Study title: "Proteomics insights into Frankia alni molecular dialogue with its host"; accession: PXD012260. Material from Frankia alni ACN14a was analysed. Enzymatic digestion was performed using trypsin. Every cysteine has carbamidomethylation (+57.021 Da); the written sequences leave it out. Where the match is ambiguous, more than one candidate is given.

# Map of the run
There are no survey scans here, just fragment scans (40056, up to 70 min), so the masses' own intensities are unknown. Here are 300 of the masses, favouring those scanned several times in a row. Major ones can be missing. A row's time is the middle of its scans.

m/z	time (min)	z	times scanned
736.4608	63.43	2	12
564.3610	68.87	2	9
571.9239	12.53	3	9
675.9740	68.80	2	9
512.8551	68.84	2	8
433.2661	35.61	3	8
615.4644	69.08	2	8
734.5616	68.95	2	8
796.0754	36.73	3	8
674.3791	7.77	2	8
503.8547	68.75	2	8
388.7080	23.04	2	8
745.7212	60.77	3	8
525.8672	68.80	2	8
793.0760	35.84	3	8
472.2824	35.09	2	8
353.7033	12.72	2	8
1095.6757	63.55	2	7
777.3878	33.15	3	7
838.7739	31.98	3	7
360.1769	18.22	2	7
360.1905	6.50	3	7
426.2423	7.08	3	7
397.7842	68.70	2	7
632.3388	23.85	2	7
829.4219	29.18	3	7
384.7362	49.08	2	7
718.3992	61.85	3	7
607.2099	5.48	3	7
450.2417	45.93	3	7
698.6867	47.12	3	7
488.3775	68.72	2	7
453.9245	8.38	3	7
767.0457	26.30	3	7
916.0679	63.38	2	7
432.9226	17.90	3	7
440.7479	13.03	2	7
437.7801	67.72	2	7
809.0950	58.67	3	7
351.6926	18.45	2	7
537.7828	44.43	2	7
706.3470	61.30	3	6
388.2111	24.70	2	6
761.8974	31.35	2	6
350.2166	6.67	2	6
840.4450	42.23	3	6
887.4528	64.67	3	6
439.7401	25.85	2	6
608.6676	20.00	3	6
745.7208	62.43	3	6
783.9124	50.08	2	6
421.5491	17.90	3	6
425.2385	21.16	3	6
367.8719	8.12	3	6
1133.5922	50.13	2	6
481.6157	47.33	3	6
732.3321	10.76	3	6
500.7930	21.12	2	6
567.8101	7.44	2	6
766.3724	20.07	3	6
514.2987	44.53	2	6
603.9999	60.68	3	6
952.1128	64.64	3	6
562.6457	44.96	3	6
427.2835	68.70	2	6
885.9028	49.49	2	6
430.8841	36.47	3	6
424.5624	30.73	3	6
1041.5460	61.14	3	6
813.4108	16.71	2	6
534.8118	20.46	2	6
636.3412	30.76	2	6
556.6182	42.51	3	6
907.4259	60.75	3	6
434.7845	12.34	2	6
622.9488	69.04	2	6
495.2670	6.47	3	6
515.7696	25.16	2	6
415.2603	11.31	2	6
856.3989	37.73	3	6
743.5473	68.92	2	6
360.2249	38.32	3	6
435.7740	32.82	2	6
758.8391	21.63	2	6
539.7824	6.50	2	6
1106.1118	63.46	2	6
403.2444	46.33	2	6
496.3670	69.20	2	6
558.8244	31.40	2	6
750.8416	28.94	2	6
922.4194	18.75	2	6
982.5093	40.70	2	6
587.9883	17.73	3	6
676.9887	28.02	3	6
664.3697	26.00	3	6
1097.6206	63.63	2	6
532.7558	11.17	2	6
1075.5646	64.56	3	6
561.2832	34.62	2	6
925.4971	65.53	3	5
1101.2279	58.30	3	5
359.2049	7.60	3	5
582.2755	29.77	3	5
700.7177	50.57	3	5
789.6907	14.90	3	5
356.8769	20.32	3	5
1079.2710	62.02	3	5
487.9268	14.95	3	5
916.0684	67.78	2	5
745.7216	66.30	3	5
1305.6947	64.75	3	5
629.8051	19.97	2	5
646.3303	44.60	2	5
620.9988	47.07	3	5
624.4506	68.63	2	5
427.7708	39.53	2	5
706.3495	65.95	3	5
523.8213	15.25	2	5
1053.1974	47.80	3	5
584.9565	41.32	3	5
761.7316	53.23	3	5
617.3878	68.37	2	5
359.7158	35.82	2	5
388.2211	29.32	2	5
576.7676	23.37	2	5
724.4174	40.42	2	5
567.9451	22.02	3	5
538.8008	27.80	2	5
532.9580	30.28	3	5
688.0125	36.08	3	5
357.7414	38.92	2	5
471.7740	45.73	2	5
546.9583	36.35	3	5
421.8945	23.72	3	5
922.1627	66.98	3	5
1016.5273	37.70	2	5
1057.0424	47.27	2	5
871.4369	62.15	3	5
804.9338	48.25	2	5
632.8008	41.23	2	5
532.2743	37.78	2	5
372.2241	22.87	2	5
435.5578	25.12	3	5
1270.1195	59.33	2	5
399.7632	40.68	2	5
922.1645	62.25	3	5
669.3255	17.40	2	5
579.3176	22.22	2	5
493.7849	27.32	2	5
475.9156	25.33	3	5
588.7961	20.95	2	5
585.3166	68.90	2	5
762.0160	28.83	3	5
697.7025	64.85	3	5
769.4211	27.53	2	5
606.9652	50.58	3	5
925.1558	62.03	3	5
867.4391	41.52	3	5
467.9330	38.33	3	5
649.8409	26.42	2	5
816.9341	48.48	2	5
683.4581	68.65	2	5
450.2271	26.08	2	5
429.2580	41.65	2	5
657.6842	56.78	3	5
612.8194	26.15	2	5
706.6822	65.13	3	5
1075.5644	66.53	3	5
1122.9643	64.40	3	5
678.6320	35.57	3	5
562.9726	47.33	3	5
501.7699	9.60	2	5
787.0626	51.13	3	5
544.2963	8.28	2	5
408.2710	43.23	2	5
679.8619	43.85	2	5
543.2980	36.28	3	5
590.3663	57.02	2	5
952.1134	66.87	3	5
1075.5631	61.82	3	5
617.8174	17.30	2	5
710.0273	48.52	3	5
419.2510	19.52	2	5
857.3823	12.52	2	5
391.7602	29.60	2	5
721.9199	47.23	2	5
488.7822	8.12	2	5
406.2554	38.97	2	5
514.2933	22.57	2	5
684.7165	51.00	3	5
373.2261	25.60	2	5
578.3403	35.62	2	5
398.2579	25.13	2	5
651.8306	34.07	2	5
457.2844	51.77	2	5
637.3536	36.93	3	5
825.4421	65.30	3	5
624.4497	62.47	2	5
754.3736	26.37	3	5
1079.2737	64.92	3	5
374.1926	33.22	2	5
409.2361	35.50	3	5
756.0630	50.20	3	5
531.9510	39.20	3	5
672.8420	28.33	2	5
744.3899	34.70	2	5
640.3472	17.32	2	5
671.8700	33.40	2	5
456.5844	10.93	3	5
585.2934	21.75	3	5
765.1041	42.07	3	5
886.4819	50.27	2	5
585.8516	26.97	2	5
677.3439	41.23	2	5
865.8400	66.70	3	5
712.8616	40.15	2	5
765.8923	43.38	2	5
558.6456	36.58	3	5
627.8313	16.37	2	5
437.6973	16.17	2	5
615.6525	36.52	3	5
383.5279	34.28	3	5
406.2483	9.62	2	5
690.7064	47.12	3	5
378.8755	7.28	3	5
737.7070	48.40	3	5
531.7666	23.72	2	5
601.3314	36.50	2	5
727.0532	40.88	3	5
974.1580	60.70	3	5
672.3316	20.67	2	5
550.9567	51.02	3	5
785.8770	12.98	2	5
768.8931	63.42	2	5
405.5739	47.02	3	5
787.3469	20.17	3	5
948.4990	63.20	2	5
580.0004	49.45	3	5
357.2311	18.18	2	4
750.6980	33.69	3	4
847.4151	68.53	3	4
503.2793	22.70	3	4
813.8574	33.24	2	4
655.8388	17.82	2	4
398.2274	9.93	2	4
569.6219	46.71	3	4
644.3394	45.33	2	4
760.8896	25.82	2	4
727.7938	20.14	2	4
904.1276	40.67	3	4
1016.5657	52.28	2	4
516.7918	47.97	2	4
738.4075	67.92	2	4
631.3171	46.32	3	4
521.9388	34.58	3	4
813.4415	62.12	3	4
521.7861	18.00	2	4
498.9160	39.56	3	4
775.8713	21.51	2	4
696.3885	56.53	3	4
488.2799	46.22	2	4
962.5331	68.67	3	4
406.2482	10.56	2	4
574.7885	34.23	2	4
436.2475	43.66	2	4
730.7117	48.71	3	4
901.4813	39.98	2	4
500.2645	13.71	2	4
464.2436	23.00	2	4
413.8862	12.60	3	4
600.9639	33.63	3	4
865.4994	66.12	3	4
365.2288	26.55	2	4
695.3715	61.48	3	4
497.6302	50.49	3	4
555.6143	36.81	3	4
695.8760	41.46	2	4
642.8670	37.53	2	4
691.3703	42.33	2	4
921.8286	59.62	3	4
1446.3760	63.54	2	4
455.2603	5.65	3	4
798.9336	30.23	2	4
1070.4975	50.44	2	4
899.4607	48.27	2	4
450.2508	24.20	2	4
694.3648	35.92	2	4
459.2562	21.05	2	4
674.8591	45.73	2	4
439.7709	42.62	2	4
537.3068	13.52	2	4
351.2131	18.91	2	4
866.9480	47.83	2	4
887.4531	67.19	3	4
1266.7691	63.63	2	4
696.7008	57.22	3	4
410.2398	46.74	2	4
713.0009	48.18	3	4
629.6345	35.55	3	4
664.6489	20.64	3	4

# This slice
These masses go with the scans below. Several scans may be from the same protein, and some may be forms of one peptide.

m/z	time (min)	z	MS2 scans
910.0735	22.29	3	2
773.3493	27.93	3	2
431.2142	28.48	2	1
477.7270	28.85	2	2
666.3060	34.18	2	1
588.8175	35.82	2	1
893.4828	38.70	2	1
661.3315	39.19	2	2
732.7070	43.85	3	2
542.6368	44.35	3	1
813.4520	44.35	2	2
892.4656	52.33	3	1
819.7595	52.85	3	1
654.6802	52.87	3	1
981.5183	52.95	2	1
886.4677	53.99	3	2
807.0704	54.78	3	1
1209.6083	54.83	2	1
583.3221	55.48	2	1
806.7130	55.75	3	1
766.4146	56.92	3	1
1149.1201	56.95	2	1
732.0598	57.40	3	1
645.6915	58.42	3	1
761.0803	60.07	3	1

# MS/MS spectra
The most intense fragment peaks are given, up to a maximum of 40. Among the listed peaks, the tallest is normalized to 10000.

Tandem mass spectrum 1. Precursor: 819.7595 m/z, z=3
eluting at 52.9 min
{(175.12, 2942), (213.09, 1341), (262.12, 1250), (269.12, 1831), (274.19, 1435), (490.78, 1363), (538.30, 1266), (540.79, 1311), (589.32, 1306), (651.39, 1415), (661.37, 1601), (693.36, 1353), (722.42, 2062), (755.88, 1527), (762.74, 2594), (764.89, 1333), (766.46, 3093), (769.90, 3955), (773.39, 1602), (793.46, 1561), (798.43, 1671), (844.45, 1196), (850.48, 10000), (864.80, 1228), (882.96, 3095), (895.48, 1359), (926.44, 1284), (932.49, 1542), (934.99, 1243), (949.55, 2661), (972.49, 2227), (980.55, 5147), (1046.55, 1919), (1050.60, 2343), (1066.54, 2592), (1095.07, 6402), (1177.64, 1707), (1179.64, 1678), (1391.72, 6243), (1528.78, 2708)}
Fragment ions: 850.48 -> y8, 1095.07 -> y20^2, 1391.72 -> y13, 882.96 -> y16^2, 175.12 -> y1, 1528.78 -> y14, 949.55 -> y9, 762.74 -> y21^3, 1066.54 -> b11, 1050.60 -> y10, 722.42 -> y6, 1046.55 -> y19^2, 269.12 -> b4, 1179.64 -> y11, 661.37 -> internal PDLVHV, 793.46 -> y7, 932.49 -> y17^2, 755.88 -> y14-18^2, 651.39 -> y5, 693.36 -> b8, 213.09 -> internal PD, 764.89 -> y14^2, 538.30 -> y4
Peptide call: GGGPPDLVHVHPDETVGAAISYLR 99%
Protein: Cystathionine beta-synthase (cysM, Q0RSK9)

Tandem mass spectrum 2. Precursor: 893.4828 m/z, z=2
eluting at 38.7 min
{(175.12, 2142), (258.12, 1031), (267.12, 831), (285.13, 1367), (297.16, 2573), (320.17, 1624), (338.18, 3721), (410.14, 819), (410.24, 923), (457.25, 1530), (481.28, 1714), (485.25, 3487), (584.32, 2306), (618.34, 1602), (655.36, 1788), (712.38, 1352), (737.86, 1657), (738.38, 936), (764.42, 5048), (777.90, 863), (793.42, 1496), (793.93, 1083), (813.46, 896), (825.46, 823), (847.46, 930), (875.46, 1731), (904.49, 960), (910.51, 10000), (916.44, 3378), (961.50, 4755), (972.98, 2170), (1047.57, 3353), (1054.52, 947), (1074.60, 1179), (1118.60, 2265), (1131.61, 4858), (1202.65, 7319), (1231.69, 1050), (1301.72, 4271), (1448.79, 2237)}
Fragment ions: 1202.65 -> y14, 1131.61 -> y13, 961.50 -> y11, 1301.72 -> y15, 338.18 -> b3, 485.25 -> b4, 584.32 -> b5, 1448.79 -> y16, 175.12 -> y1, 320.17 -> b3-18, 457.25 -> y5-18, 793.42 -> y17^2, 285.13 -> internal HF, 712.38 -> b7, 1074.60 -> y12, 904.49 -> y10, 825.46 -> b8
Peptide call: VTHFVAGIGTGGTISGVGR 99%
Protein: Cystathionine beta-synthase (cysM, Q0RSK9)

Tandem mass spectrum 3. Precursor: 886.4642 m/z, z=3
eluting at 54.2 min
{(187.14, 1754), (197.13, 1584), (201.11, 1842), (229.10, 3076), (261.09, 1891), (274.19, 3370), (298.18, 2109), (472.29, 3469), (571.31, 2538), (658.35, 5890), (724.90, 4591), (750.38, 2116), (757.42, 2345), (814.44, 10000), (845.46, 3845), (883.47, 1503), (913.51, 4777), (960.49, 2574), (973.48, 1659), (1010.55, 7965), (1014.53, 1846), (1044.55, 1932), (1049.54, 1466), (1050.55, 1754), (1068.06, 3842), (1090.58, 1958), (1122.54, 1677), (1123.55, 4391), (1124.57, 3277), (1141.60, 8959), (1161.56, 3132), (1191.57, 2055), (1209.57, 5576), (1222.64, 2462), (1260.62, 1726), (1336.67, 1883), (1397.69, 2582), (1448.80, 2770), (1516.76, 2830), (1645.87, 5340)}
Fragment ions: 814.44 -> y8, 1141.60 -> y11, 658.35 -> y6, 1209.57 -> b12, 913.51 -> y9, 724.90 -> y14^2, 472.29 -> y4, 1124.57 -> y11-17, 229.10 -> internal PM, 1516.76 -> b15, 1448.80 -> y14, 571.31 -> y11^2, 757.42 -> y7, 298.18 -> internal LSP, 1191.57 -> b12-18, 1090.58 -> y21-18^2, 1044.55 -> y10, 201.11 -> internal PM-28, 1122.54 -> b11, 197.13 -> internal PV
Peptide call: SAVDSPVSEHLSPPLPMVGVGEPLSR 90%
Protein: Cystathionine beta-synthase (cysM, Q0RSK9)

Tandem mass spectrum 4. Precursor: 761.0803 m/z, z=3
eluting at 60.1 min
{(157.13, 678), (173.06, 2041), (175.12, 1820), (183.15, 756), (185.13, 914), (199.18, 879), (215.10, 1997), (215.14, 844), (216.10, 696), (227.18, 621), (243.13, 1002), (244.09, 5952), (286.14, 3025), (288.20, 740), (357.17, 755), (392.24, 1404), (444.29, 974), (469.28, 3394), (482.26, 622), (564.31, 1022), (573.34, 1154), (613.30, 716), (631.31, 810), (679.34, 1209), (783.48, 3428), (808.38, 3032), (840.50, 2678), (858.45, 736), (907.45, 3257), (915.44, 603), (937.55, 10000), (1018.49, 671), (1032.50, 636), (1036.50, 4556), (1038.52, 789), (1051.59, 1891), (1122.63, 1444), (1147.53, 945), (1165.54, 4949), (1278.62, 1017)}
Fragment ions: 937.55 -> y9, 783.48 -> y7, 469.28 -> y9^2, 286.14 -> b3, 840.50 -> y8, 215.10 -> b2, 1051.59 -> y10, 175.12 -> y1, 1122.63 -> y11, 392.24 -> y7^2, 573.34 -> y5, 243.13 -> internal LE, 444.29 -> y4, 185.13 -> internal AL, 215.14 -> internal LT, 631.31 -> b6, 613.30 -> b6-18, 216.10 -> internal QS, 157.13 -> internal AL-28, 482.26 -> b5-18
Peptide call: VDALTMVQSTLANPGPLEVAVR 99%
Protein: PLL-like beta propeller domain-containing protein (FRAAL2217, Q0RNM0)

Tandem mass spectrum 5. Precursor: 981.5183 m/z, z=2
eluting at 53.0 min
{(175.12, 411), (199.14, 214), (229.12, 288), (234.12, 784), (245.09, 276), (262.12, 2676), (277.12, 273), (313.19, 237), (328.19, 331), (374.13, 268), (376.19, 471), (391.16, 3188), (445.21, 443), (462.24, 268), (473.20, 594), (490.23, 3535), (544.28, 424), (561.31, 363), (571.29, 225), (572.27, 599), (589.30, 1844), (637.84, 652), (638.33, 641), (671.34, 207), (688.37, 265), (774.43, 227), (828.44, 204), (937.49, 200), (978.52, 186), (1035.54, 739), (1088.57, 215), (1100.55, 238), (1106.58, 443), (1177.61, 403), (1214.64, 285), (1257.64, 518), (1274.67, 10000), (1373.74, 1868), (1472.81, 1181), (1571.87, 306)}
Fragment ions: 1274.67 -> y12, 490.23 -> b4, 391.16 -> b3, 262.12 -> b2, 1373.74 -> y13, 589.30 -> b5, 1472.81 -> y14, 234.12 -> a2, 1035.54 -> y9, 637.84 -> y12^2, 572.27 -> b5-17, 473.20 -> b4-17, 1257.64 -> y12-17, 376.19 -> internal FEV, 1106.58 -> y10, 175.12 -> y1, 1177.61 -> y11, 561.31 -> a5, 328.19 -> internal EVV, 1571.87 -> y15, 229.12 -> internal EV, 245.09 -> b2-17, 277.12 -> internal FE, 462.24 -> a4, 374.13 -> b3-17, 688.37 -> b6, 571.29 -> b5-18, 199.14 -> internal VV, 671.34 -> b6-17, 978.52 -> y8
Peptide call: NFEVVVPAAGGGLIHYYR 99%
Protein: PLL-like beta propeller domain-containing protein (FRAAL2217, Q0RNM0)

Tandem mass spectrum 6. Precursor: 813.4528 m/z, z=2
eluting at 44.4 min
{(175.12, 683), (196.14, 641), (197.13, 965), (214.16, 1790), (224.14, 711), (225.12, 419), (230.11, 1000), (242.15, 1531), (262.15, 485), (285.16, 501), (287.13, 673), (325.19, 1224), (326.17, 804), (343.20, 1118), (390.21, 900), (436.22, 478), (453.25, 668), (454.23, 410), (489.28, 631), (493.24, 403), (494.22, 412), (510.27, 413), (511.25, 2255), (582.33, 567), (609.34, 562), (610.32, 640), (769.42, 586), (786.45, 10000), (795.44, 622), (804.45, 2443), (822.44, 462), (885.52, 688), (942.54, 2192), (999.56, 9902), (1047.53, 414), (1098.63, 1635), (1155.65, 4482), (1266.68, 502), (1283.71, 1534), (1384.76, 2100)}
Fragment ions: 786.45 -> y7, 999.56 -> y10, 1155.65 -> y12, 804.45 -> parent-18^2, 511.25 -> b5-17, 942.54 -> y9, 1384.76 -> y14, 214.16 -> a2, 1098.63 -> y11, 1283.71 -> y13, 242.15 -> b2, 325.19 -> b3-18, 343.20 -> b3, 230.11 -> internal TQ, 197.13 -> internal VP, 390.21 -> y3, 326.17 -> b3-17, 224.14 -> b2-18, 885.52 -> y8, 175.12 -> y1, 287.13 -> internal TQG, 453.25 -> b4-18, 610.32 -> b6-17, 489.28 -> y4, 769.42 -> y7-17, 609.34 -> b6-18, 1266.68 -> y13-17, 285.16 -> internal QGV, 262.15 -> y2, 822.44 -> b9-18, 225.12 -> b2-17, 510.27 -> b5-18, 454.23 -> b4-17
Peptide call: QLTQGVGGVPSLVQSR 99%
Protein: PLL-like beta propeller domain-containing protein (FRAAL2217, Q0RNM0)

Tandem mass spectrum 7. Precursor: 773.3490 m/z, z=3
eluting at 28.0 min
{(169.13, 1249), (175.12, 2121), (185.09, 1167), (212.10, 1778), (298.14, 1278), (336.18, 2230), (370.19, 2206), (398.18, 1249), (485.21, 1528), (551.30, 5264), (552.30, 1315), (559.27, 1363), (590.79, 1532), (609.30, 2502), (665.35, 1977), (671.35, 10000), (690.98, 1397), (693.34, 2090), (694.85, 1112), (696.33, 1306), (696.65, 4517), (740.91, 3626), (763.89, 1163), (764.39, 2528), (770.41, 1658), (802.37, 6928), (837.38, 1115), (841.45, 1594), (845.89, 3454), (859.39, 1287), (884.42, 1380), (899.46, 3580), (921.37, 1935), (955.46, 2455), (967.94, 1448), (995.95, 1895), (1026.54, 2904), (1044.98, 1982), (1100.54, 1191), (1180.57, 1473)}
Fragment ions: 802.37 -> y14^2, 551.30 -> y5, 696.65 -> y19^3, 899.46 -> y8, 845.89 -> y15^2, 175.12 -> y1, 665.35 -> y6, 995.95 -> y18^2, 212.10 -> internal PGG, 485.21 -> internal PGGWS, 696.33 -> y12^2, 398.18 -> internal PGGW, 1100.54 -> y10, 837.38 -> y15-17^2
Peptide call: ETPGGWSPDQYSNPHNPAAHR 90%
Protein: Cystathionine beta-synthase (cysM, Q0RSK9)

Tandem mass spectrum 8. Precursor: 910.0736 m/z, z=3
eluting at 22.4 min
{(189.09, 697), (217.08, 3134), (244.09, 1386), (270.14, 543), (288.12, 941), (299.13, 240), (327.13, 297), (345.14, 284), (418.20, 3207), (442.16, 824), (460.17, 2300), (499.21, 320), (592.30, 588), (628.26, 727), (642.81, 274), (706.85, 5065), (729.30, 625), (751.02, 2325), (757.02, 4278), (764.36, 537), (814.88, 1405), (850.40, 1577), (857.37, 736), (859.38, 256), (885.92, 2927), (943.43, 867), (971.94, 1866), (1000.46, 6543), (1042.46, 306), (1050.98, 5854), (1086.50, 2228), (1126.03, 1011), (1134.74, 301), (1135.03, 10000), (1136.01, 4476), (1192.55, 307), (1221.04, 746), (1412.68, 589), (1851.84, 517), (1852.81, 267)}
Fragment ions: 1135.03 -> y25^2, 1000.46 -> y22^2, 1050.98 -> y23^2, 706.85 -> y15^2, 418.20 -> y4, 217.08 -> b2, 885.92 -> y19^2, 460.17 -> b5, 1086.50 -> y24^2, 971.94 -> y21^2, 850.40 -> y18^2, 814.88 -> y17^2, 244.09 -> internal DAG, 1126.03 -> y25-18^2, 288.12 -> b3, 943.43 -> y20^2, 442.16 -> b5-18, 1221.04 -> y27^2, 628.26 -> b7, 189.09 -> a2, 729.30 -> b8, 1412.68 -> y15, 592.30 -> y12^2, 270.14 -> internal PAT, 764.36 -> y16^2, 1192.55 -> y26^2, 1042.46 -> y23-17^2, 327.13 -> b4-18, 345.14 -> b4, 642.81 -> y13^2, 1852.81 -> b21-17, 859.38 -> y9
Peptide call: TDAGDPATGGDAATDGATPARPTGADGGER 99%
Protein: PLL-like beta propeller domain-containing protein (FRAAL2217, Q0RNM0)

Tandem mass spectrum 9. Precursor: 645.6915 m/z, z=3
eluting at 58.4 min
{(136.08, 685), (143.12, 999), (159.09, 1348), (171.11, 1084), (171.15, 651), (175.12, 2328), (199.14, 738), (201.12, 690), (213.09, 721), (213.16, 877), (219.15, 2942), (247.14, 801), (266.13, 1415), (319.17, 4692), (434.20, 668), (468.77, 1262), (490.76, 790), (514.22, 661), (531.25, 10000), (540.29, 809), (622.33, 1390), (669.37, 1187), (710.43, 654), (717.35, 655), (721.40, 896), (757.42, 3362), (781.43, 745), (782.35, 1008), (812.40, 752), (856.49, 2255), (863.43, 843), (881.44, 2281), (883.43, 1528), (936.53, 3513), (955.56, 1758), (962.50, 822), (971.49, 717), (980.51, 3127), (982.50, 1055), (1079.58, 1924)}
Fragment ions: 531.25 -> y5, 319.17 -> y3, 757.42 -> y7, 980.51 -> b11, 175.12 -> y1, 881.44 -> b10, 856.49 -> y8, 1079.58 -> b12, 955.56 -> y9, 266.13 -> y5^2, 171.11 -> b2, 143.12 -> a2, 213.16 -> internal VL, 863.43 -> b10-18, 962.50 -> b11-18, 199.14 -> internal VV, 213.09 -> internal PD, 434.20 -> y4, 514.22 -> y5-17, 171.15 -> internal VV-28
Peptide call: VAGGLGPDDVVVVLLPDSGR 90%
Protein: Cystathionine beta-synthase (cysM, Q0RSK9)

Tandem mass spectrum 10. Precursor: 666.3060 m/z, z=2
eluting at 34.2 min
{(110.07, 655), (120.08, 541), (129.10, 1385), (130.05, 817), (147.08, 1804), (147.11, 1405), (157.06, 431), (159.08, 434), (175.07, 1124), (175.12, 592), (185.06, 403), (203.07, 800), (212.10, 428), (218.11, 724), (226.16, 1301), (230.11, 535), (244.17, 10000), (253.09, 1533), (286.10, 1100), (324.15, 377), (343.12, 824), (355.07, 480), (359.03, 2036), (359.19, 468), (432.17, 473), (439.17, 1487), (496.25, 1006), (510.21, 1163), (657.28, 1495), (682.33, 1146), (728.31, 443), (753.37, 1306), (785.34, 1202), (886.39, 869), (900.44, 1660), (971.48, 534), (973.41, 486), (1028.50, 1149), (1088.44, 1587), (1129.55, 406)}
Fragment ions: 244.17 -> y2, 900.44 -> y7, 1088.44 -> b10, 253.09 -> internal HD, 439.17 -> internal WHD, 147.11 -> y1, 129.10 -> y1-18, 753.37 -> y6, 226.16 -> y2-18, 510.21 -> internal AWHD, 1028.50 -> y9, 682.33 -> y5, 175.07 -> a2, 286.10 -> b3-18, 496.25 -> y4, 343.12 -> b4-18, 203.07 -> b2, 110.07 -> H immonium, 120.08 -> F immonium, 230.11 -> internal TGA, 971.48 -> y8, 973.41 -> b9, 432.17 -> b5, 359.19 -> y3, 159.08 -> internal TG, 212.10 -> internal TGA-18, 1129.55 -> y10, 185.06 -> b2-18, 324.15 -> internal WH
Peptide call: DSTGAFAWHDPK 99%
Protein: PLL-like beta propeller domain-containing protein (FRAAL2217, Q0RNM0)

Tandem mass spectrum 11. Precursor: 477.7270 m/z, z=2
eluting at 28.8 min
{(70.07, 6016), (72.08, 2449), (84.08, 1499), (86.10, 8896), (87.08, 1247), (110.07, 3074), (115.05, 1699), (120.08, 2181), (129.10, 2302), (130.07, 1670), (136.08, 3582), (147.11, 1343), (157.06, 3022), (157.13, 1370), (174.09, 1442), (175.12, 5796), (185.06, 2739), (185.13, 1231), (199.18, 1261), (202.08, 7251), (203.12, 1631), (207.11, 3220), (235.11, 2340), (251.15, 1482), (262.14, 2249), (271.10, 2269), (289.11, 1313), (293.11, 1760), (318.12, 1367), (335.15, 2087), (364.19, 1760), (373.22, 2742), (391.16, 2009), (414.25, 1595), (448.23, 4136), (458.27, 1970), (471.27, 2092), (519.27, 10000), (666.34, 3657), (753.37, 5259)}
Fragment ions: 519.27 -> y4, 86.10 -> L/I immonium, 202.08 -> b2, 175.12 -> y1, 753.37 -> y6, 448.23 -> y3, 666.34 -> y5, 207.11 -> internal SF-28, 185.06 -> b2-17, 235.11 -> internal SF, 271.10 -> b3-18, 120.08 -> F immonium, 335.15 -> y2, 174.09 -> a2, 157.13 -> internal AL-28, 318.12 -> y2-17, 289.11 -> b3, 185.13 -> internal AL
Peptide call: SNSFALCR 99%
Protein: PLL-like beta propeller domain-containing protein (FRAAL2217, Q0RNM0)

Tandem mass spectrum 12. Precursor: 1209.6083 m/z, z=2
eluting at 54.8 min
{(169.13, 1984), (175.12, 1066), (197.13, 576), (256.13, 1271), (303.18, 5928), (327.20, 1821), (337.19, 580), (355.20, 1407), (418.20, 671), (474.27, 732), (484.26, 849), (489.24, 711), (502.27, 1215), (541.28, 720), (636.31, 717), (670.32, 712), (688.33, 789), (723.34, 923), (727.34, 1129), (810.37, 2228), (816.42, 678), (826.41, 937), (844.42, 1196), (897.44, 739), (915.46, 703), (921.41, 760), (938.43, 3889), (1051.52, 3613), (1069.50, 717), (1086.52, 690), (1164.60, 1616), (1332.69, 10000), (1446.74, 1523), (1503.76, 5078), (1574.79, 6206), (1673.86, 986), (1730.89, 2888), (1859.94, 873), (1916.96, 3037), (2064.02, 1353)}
Fragment ions: 1332.69 -> y13, 1574.79 -> y16, 303.18 -> y3, 1503.76 -> y15, 938.43 -> y9, 1051.52 -> y10, 1916.96 -> y20, 1730.89 -> y18, 810.37 -> y8, 169.13 -> internal PV-28, 327.20 -> a4, 1164.60 -> y11, 1446.74 -> y14, 355.20 -> b4, 2064.02 -> y21, 256.13 -> b3, 502.27 -> b5, 844.42 -> b9, 727.34 -> b8-18, 175.12 -> y1, 1673.86 -> y17, 826.41 -> b9-18, 723.34 -> y7, 1859.94 -> y19, 484.26 -> b5-18, 688.33 -> b7, 921.41 -> y9-17, 897.44 -> b10-18, 474.27 -> a5, 541.28 -> b6-18, 636.31 -> y6, 1069.50 -> b12-17, 670.32 -> b7-18, 489.24 -> y5, 915.46 -> b10, 1086.52 -> b12, 418.20 -> y4, 337.19 -> b4-18, 197.13 -> internal PV
Peptide call: TGPVFGEGVAGNPALIQSSFADGAR 99%
Protein: PLL-like beta propeller domain-containing protein (FRAAL2217, Q0RNM0)

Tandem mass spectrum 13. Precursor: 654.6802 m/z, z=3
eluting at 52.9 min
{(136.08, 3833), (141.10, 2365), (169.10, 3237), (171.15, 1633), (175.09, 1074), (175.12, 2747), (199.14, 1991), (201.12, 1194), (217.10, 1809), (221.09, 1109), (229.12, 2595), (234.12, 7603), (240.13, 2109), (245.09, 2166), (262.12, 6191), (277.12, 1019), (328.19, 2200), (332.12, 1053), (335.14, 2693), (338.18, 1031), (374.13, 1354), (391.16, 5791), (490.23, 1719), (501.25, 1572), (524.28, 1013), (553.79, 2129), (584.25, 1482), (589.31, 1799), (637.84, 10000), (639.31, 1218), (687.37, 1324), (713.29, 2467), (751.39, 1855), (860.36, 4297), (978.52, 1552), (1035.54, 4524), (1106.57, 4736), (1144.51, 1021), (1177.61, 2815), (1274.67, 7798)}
Same neutral mass as scan 5, at another charge and at about the same time. Shared peaks include scan 5's b4, y1, y8, y9, y10, y11, y12 and y12^2.
Fragment ions: 637.84 -> y12^2, 1274.67 -> y12, 234.12 -> a2, 262.12 -> b2, 391.16 -> b3, 1106.57 -> y10, 1035.54 -> y9, 136.08 -> Y immonium, 169.10 -> internal PA, 1177.61 -> y11, 175.12 -> y1, 229.12 -> internal EV, 141.10 -> internal PA-28, 328.19 -> internal EVV, 245.09 -> b2-17, 553.79 -> y10^2, 240.13 -> internal PAA, 199.14 -> internal VV, 751.39 -> y5, 490.23 -> b4, 171.15 -> internal VV-28, 501.25 -> y3, 978.52 -> y8, 374.13 -> b3-17, 687.37 -> y13^2, 201.12 -> internal EV-28, 338.18 -> y2, 277.12 -> internal FE
Peptide call: NFEVVVPAAGGGLIHYYR 99%
Protein: PLL-like beta propeller domain-containing protein (FRAAL2217, Q0RNM0)
Further peaks fit a co-eluting peptide: YGNLFEMYDR, 2+, precursor 654.29. Ions: 221.09 -> b2, 335.14 -> b3, 584.25 -> y4, 713.29 -> y5, 860.36 -> y6, 1144.51 -> y9

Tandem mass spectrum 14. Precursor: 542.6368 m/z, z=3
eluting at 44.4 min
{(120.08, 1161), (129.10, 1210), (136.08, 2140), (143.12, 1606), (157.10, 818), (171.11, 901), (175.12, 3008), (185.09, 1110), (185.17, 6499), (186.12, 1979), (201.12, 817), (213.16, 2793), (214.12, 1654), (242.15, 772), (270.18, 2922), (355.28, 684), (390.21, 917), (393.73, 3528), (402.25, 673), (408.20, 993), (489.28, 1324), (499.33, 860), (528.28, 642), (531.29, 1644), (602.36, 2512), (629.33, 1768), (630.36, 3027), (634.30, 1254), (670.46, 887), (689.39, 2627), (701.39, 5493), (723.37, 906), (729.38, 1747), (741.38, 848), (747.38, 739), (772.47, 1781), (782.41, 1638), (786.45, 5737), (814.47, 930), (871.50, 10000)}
The same neutral mass as scan 6, at another charge and at about the same time. Recurring here: that scan's b2, y1, y3, y4 and y7.
Fragment ions: 786.45 -> y7, 393.73 -> y7^2, 175.12 -> y1, 689.39 -> y6, 602.36 -> y5, 214.12 -> internal GVG, 489.28 -> y4, 390.21 -> y3, 723.37 -> b8-18, 741.38 -> b8, 242.15 -> b2, 528.28 -> b5
Peptide call: QLTQGVGGVPSLVQSR 99%
Protein: PLL-like beta propeller domain-containing protein (FRAAL2217, Q0RNM0)

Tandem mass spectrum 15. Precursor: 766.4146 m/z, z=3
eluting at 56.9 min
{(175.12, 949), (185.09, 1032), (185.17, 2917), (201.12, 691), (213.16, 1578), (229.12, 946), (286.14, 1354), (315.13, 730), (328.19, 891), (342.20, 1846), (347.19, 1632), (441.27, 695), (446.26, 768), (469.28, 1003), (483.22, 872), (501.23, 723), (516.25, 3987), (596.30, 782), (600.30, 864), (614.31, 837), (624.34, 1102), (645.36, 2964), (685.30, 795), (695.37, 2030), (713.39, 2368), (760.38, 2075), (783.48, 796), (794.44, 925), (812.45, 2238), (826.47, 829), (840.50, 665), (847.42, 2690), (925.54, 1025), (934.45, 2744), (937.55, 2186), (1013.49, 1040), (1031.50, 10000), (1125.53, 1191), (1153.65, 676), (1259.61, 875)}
Fragment ions: 645.36 -> y7, 185.17 -> a2, 713.39 -> b8, 812.45 -> b9, 695.37 -> b8-18, 342.20 -> internal LLD, 347.19 -> y3, 213.16 -> b2, 286.14 -> internal VDA, 1013.49 -> y11-17, 925.54 -> b10, 794.44 -> b9-18, 328.19 -> b3, 614.31 -> b7, 596.30 -> b7-18, 446.26 -> y4, 315.13 -> internal DAGA, 441.27 -> internal VLLD, 1153.65 -> b12
Peptide call: LVDAGASVVLLDLPSSNGAAVAEK via the M+1 peak 90%
Protein: Oxidoreductase (FRAAL4779, Q0RGG7)

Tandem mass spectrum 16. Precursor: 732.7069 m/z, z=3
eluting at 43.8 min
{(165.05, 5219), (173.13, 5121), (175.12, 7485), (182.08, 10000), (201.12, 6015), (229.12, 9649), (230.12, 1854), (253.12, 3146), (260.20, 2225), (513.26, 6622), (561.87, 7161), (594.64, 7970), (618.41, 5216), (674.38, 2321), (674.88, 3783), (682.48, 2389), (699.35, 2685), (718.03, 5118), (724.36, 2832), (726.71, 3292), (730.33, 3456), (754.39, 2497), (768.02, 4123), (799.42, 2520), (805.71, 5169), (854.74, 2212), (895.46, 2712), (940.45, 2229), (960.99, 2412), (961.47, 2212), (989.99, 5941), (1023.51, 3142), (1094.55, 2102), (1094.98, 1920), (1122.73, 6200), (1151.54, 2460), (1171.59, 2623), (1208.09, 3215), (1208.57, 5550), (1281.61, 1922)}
Fragment ions: 175.12 -> y1, 513.26 -> y8^2, 201.12 -> b2, 989.99 -> y17-17^2, 173.13 -> a2, 726.71 -> parent-18^3, 895.46 -> b16^2, 699.35 -> y12^2, 1171.59 -> b11, 754.39 -> y6, 960.99 -> b17^2, 940.45 -> y16-17^2
Peptide call: TVVDRVEAVSDRDSFLMTR 90%
Protein: Cystathionine beta-synthase (cysM, Q0RSK9)

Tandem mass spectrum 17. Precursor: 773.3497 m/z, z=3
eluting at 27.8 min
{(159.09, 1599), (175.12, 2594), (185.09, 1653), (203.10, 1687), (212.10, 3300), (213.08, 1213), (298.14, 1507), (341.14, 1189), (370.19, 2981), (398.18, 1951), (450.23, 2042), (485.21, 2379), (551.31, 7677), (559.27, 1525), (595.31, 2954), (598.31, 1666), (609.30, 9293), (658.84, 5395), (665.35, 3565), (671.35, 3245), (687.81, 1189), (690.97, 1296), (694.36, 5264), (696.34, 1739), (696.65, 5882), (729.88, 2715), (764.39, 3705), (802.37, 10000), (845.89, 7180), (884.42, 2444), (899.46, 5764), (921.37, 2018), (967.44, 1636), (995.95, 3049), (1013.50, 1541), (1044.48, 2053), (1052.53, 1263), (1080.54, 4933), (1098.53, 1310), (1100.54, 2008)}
The same precursor as scan 7 and at about the same time. The peaks in common include scan 7's y6, y8, y10, y12^2, y14^2, y15^2, y18^2 and y19^3.
Fragment ions: 802.37 -> y14^2, 551.31 -> y5, 845.89 -> y15^2, 696.65 -> y19^3, 899.46 -> y8, 665.35 -> y6, 212.10 -> internal NP, 995.95 -> y18^2, 175.12 -> y1, 485.21 -> internal PGGWS, 1044.48 -> y19^2, 450.23 -> y8^2, 1100.54 -> y10, 398.18 -> internal PGGW, 696.34 -> y12^2, 203.10 -> a2, 185.09 -> internal SP, 967.44 -> y17^2, 159.09 -> W immonium, 1013.50 -> y9, 213.08 -> b2-18, 687.81 -> y12-17^2
Peptide call: ETPGGWSPDQYSNPHNPAAHR 99%
Protein: Cystathionine beta-synthase (cysM, Q0RSK9)

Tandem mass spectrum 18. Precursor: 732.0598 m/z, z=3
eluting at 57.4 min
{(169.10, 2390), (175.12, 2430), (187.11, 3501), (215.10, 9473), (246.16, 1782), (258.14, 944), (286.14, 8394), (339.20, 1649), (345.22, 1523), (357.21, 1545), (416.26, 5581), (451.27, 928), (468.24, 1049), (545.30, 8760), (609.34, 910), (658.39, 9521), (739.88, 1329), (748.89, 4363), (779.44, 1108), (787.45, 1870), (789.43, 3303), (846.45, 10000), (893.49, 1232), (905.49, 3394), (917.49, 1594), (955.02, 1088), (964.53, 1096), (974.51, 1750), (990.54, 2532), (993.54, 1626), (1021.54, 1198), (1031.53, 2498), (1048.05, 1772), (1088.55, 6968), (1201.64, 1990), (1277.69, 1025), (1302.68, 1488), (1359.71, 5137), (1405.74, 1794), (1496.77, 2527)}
Fragment ions: 846.45 -> y8, 658.39 -> y6, 215.10 -> b2, 545.30 -> y5, 286.14 -> b3, 1088.55 -> y12, 416.26 -> y4, 1359.71 -> y15, 748.89 -> y16^2, 187.11 -> a2, 905.49 -> y19^2, 789.43 -> y7, 990.54 -> y21^2, 1496.77 -> y16, 1031.53 -> y11, 175.12 -> y1, 1201.64 -> y13, 1405.74 -> b16, 246.16 -> y2, 1048.05 -> y22^2, 974.51 -> y10, 993.54 -> b10, 917.49 -> y9, 345.22 -> y3, 1302.68 -> y14, 739.88 -> y16-18^2, 955.02 -> y20^2, 1277.69 -> b14, 258.14 -> a3, 451.27 -> internal SLIH
Peptide call: VDAVSLIHGTLGGGAGMLEAVAR 99%
Protein: PLL-like beta propeller domain-containing protein (FRAAL2217, Q0RNM0)

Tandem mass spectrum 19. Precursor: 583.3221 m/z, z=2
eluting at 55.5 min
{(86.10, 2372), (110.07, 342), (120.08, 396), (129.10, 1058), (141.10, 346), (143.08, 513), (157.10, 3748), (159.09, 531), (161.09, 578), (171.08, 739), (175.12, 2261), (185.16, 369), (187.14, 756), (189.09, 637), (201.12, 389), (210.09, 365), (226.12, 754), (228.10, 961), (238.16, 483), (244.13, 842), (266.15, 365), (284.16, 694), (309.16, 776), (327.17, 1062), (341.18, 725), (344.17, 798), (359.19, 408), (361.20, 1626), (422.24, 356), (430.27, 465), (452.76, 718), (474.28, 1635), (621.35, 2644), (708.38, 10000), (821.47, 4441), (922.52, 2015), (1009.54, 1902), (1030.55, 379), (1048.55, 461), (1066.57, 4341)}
Fragment ions: 708.38 -> y5, 821.47 -> y6, 1066.57 -> y9, 157.10 -> b2, 621.35 -> y4, 86.10 -> L/I immonium, 175.12 -> y1, 922.52 -> y7, 1009.54 -> y8, 474.28 -> y3, 361.20 -> y2, 327.17 -> b4-18, 129.10 -> a2, 244.13 -> b3, 344.17 -> y2-17, 226.12 -> b3-18, 171.08 -> internal ST-18, 452.76 -> y7-18^2, 189.09 -> internal ST, 161.09 -> internal ST-28, 159.09 -> W immonium, 359.19 -> internal GSTL, 120.08 -> F immonium, 201.12 -> internal LS
Peptide call: VGSTLSFLWR 99%
Protein: PLL-like beta propeller domain-containing protein (FRAAL2217, Q0RNM0)

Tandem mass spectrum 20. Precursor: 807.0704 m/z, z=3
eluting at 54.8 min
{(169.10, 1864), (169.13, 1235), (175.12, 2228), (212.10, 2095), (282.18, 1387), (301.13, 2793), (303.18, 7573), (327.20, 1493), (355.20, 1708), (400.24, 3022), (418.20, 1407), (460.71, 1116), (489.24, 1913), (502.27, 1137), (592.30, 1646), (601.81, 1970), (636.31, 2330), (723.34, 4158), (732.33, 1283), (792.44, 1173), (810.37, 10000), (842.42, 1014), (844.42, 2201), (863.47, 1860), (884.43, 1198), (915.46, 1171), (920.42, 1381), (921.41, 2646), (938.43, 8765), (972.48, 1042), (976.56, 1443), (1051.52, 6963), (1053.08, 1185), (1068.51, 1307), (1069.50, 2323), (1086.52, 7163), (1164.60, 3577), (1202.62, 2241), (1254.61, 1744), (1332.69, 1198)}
Fragment ions: 810.37 -> y8, 938.43 -> y9, 303.18 -> y3, 1086.52 -> b12, 1051.52 -> y10, 723.34 -> y7, 1164.60 -> y11, 921.41 -> y9-17, 636.31 -> y6, 1069.50 -> b12-17, 175.12 -> y1, 844.42 -> b9, 212.10 -> internal NP, 489.24 -> y5, 169.10 -> internal PA, 1254.61 -> b14, 355.20 -> b4, 327.20 -> a4, 418.20 -> y4, 282.18 -> internal PAL, 920.42 -> y9-18, 1068.51 -> b12-18, 1332.69 -> y13, 915.46 -> b10, 502.27 -> b5, 460.71 -> y9-18^2, 972.48 -> b11
Peptide call: TGPVFGEGVAGNPALIQSSFADGAR via the M+1 peak 98%
Protein: PLL-like beta propeller domain-containing protein (FRAAL2217, Q0RNM0)

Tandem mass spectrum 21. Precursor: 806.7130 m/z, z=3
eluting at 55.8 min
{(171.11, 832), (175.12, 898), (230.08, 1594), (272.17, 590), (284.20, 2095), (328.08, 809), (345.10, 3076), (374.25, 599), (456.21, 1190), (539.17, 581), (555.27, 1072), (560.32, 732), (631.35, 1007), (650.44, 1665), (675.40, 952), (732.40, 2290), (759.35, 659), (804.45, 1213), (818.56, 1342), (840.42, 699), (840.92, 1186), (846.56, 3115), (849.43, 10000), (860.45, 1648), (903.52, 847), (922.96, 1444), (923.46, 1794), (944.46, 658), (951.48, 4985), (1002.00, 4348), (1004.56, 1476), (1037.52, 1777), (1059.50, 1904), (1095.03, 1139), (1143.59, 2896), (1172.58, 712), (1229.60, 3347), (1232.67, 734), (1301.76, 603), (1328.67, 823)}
Fragment ions: 849.43 -> y14^2, 951.48 -> y16^2, 1002.00 -> y17^2, 345.10 -> b3, 1143.59 -> y10, 732.40 -> y7, 923.46 -> y15^2 M+1, 1037.52 -> y18^2, 860.45 -> y8, 230.08 -> b2, 922.96 -> y15^2, 840.92 -> y14-17^2, 1095.03 -> y19^2, 555.27 -> internal PWRD, 631.35 -> y6, 175.12 -> y1, 328.08 -> b3-17, 560.32 -> y5, 840.42 -> y14-18^2
Peptide call: DNDATGFPWRDPWQTAQSLGR 99%
Protein: PLL-like beta propeller domain-containing protein (FRAAL2217, Q0RNM0)
Further peaks fit a co-eluting peptide: IGRLPIPVPSGVDITVEGATVTVK, 3+, precursor 806.80. Ions: 171.11 -> b2, 650.44 -> b6, 675.40 -> y7, 804.45 -> y8, 846.56 -> b8, 903.52 -> y9, 1004.56 -> y10, 1232.67 -> y12, 1301.76 -> b13

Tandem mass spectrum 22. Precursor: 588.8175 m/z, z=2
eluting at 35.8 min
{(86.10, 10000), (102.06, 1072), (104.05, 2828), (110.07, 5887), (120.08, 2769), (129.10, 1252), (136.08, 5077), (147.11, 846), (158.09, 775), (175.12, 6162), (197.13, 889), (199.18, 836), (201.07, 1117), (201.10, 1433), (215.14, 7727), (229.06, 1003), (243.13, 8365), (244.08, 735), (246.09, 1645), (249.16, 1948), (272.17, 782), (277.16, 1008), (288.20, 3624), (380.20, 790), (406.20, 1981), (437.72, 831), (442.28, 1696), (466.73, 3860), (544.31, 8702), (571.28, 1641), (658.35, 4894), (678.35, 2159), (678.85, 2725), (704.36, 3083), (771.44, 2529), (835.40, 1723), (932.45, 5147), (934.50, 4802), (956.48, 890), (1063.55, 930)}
Fragment ions: 86.10 -> L/I immonium, 544.31 -> y6, 243.13 -> b2, 215.14 -> a2, 136.08 -> Y immonium, 658.35 -> y7, 934.50 -> y9, 771.44 -> y8, 406.20 -> b3, 249.16 -> internal YL-28, 129.10 -> y1-18, 102.06 -> E immonium, 277.16 -> internal YL, 1063.55 -> y10, 147.11 -> y1
Peptide call: LEYLNPGGSVK 99%
Protein: Cystathionine beta-synthase (cysM, Q0RSK9)

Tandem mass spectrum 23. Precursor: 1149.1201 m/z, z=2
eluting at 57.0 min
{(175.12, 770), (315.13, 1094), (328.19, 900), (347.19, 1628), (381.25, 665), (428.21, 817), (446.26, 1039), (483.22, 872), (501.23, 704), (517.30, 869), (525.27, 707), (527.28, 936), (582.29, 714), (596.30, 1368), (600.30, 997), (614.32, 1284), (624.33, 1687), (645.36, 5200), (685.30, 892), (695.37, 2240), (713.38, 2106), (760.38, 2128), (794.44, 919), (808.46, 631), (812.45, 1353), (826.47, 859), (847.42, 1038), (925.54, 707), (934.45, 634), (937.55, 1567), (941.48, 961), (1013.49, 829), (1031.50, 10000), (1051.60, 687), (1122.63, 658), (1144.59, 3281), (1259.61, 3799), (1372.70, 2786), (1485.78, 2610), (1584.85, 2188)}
Fragment ions: 645.36 -> y7, 695.37 -> b8-18, 713.38 -> b8, 347.19 -> y3, 596.30 -> b7-18, 812.45 -> b9, 614.32 -> b7, 315.13 -> internal DAGA, 446.26 -> y4, 527.28 -> b6, 794.44 -> b9-18, 328.19 -> b3, 517.30 -> y5, 1013.49 -> y11-17, 925.54 -> b10
Peptide call: LVDAGASVVLLDLPSSNGAAVAEK via the M+1 peak 90%
Protein: Oxidoreductase (FRAAL4779, Q0RGG7)

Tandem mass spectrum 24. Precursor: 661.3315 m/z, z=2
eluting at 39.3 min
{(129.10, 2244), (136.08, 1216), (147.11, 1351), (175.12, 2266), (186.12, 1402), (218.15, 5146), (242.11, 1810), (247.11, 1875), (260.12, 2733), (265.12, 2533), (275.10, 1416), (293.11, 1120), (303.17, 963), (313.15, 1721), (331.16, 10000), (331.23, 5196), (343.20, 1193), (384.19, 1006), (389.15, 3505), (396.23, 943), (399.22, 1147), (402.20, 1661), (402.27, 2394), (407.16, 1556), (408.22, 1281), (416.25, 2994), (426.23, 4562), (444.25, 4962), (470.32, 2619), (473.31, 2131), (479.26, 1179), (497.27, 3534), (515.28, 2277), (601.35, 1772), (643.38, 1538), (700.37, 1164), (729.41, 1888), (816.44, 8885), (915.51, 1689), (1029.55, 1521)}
Fragment ions: 816.44 -> y7, 389.15 -> b3-18, 265.12 -> a2, 515.28 -> y9^2, 175.12 -> y1, 729.41 -> y6, 601.35 -> y5, 915.51 -> y8, 407.16 -> b3, 1029.55 -> y9, 275.10 -> b2-18, 136.08 -> Y immonium, 293.11 -> b2
Peptide call: EYNVSQMPVVR 99%
Protein: Cystathionine beta-synthase (cysM, Q0RSK9)

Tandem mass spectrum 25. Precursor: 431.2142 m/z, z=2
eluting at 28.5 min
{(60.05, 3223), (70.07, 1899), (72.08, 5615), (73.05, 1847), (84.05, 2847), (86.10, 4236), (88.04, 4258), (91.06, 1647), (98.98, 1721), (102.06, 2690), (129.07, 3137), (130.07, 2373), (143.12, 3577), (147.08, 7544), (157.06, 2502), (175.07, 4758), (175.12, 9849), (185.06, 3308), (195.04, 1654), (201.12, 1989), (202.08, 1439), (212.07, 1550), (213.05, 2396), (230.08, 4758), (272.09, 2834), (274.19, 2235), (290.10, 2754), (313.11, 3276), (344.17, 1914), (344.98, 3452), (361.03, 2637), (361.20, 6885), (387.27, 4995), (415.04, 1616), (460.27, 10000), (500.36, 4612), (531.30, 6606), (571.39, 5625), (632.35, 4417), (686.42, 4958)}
Fragment ions: 460.27 -> y3, 175.12 -> y1, 361.20 -> y2, 531.30 -> y4, 72.08 -> V immonium, 230.08 -> b2, 632.35 -> y5, 88.04 -> a1, 313.11 -> b3-18, 213.05 -> b2-17, 344.17 -> y2-17, 212.07 -> b2-18, 202.08 -> a2
Peptide call: DNTAVWR 99%
Protein: PLL-like beta propeller domain-containing protein (FRAAL2217, Q0RNM0)
Further peaks fit a co-eluting peptide: SSDALIVR, 2+, precursor 430.75. Ions: 175.07 -> b2, 274.19 -> y2, 290.10 -> b3, 387.27 -> y3, 500.36 -> y4, 571.39 -> y5, 686.42 -> y6

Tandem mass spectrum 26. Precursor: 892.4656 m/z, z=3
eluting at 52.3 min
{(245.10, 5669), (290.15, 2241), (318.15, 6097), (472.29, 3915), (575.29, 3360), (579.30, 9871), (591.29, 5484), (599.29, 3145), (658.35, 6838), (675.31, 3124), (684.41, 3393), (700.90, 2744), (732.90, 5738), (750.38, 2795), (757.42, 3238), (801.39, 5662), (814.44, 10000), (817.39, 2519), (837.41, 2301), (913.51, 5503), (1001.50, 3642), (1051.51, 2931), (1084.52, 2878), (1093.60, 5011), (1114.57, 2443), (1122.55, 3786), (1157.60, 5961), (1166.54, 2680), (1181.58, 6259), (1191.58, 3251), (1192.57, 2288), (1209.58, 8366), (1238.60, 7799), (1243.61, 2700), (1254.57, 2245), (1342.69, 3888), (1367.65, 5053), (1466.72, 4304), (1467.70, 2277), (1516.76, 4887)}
Fragment ions: 814.44 -> y8, 579.30 -> y11^2, 1209.58 -> b12, 658.35 -> y6, 1181.58 -> a12, 1157.60 -> y11, 732.90 -> y14^2, 245.10 -> internal PM[Oxidation], 913.51 -> y9, 1093.60 -> y11-64, 1516.76 -> b15, 472.29 -> y4, 1122.55 -> b11, 757.42 -> y7, 700.90 -> y14-64^2
Peptide call: SAVDSPVSEHLSPPLPM[Oxidation]VGVGEPLSR via the M+2 peak 90%
Protein: Cystathionine beta-synthase (cysM, Q0RSK9)

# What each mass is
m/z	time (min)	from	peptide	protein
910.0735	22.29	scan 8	TDAGDPATGGDAATDGATPARPTGADGGER	PLL-like beta propeller domain-containing protein (Q0RNM0)
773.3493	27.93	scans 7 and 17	ETPGGWSPDQYSNPHNPAAHR	cysM
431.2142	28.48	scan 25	DNTAVWR	PLL-like beta propeller domain-containing protein (Q0RNM0)
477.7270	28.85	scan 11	SNSFALCR	PLL-like beta propeller domain-containing protein (Q0RNM0)
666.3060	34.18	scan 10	DSTGAFAWHDPK	PLL-like beta propeller domain-containing protein (Q0RNM0)
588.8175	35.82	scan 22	LEYLNPGGSVK	cysM
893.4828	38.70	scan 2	VTHFVAGIGTGGTISGVGR	cysM
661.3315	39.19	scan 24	EYNVSQMPVVR	cysM
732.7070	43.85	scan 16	TVVDRVEAVSDRDSFLMTR	cysM
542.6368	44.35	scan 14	QLTQGVGGVPSLVQSR	PLL-like beta propeller domain-containing protein (Q0RNM0)
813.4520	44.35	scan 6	QLTQGVGGVPSLVQSR	PLL-like beta propeller domain-containing protein (Q0RNM0)
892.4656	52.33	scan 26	SAVDSPVSEHLSPPLPM[Oxidation]VGVGEPLSR via the M+2 peak	cysM
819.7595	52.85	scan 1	GGGPPDLVHVHPDETVGAAISYLR	cysM
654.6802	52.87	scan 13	NFEVVVPAAGGGLIHYYR	PLL-like beta propeller domain-containing protein (Q0RNM0)
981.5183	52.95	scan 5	NFEVVVPAAGGGLIHYYR	PLL-like beta propeller domain-containing protein (Q0RNM0)
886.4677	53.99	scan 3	SAVDSPVSEHLSPPLPMVGVGEPLSR	cysM
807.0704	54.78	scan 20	TGPVFGEGVAGNPALIQSSFADGAR via the M+1 peak	PLL-like beta propeller domain-containing protein (Q0RNM0)
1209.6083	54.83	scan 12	TGPVFGEGVAGNPALIQSSFADGAR	PLL-like beta propeller domain-containing protein (Q0RNM0)
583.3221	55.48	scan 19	VGSTLSFLWR	PLL-like beta propeller domain-containing protein (Q0RNM0)
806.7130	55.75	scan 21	DNDATGFPWRDPWQTAQSLGR	PLL-like beta propeller domain-containing protein (Q0RNM0)
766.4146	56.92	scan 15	LVDAGASVVLLDLPSSNGAAVAEK via the M+1 peak	Oxidoreductase (Q0RGG7)
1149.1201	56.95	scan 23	LVDAGASVVLLDLPSSNGAAVAEK via the M+1 peak	Oxidoreductase (Q0RGG7)
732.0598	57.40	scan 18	VDAVSLIHGTLGGGAGMLEAVAR	PLL-like beta propeller domain-containing protein (Q0RNM0)
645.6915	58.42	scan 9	VAGGLGPDDVVVVLLPDSGR	cysM
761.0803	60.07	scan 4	VDALTMVQSTLANPGPLEVAVR	PLL-like beta propeller domain-containing protein (Q0RNM0)

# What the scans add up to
- Scans 1, 2, 3, 7, 9, 16, 17, 22, 24 and 26: 8 peptides of Cystathionine beta-synthase (cysM, Q0RSK9). These scans cover residues 32-42, 136-156, 171-189, 236-254, 278-297, 347-381 and 409-434 of its 470 residues.
- Scans 4, 5, 6, 8, 10, 11, 12, 13, 14, 18, 19, 20, 21 and 25: 11 peptides of PLL-like beta propeller domain-containing protein (FRAAL2217, Q0RNM0). These scans cover residues 31-60, 414-421, 468-548, 593-615 and 626-675 of its 741 residues.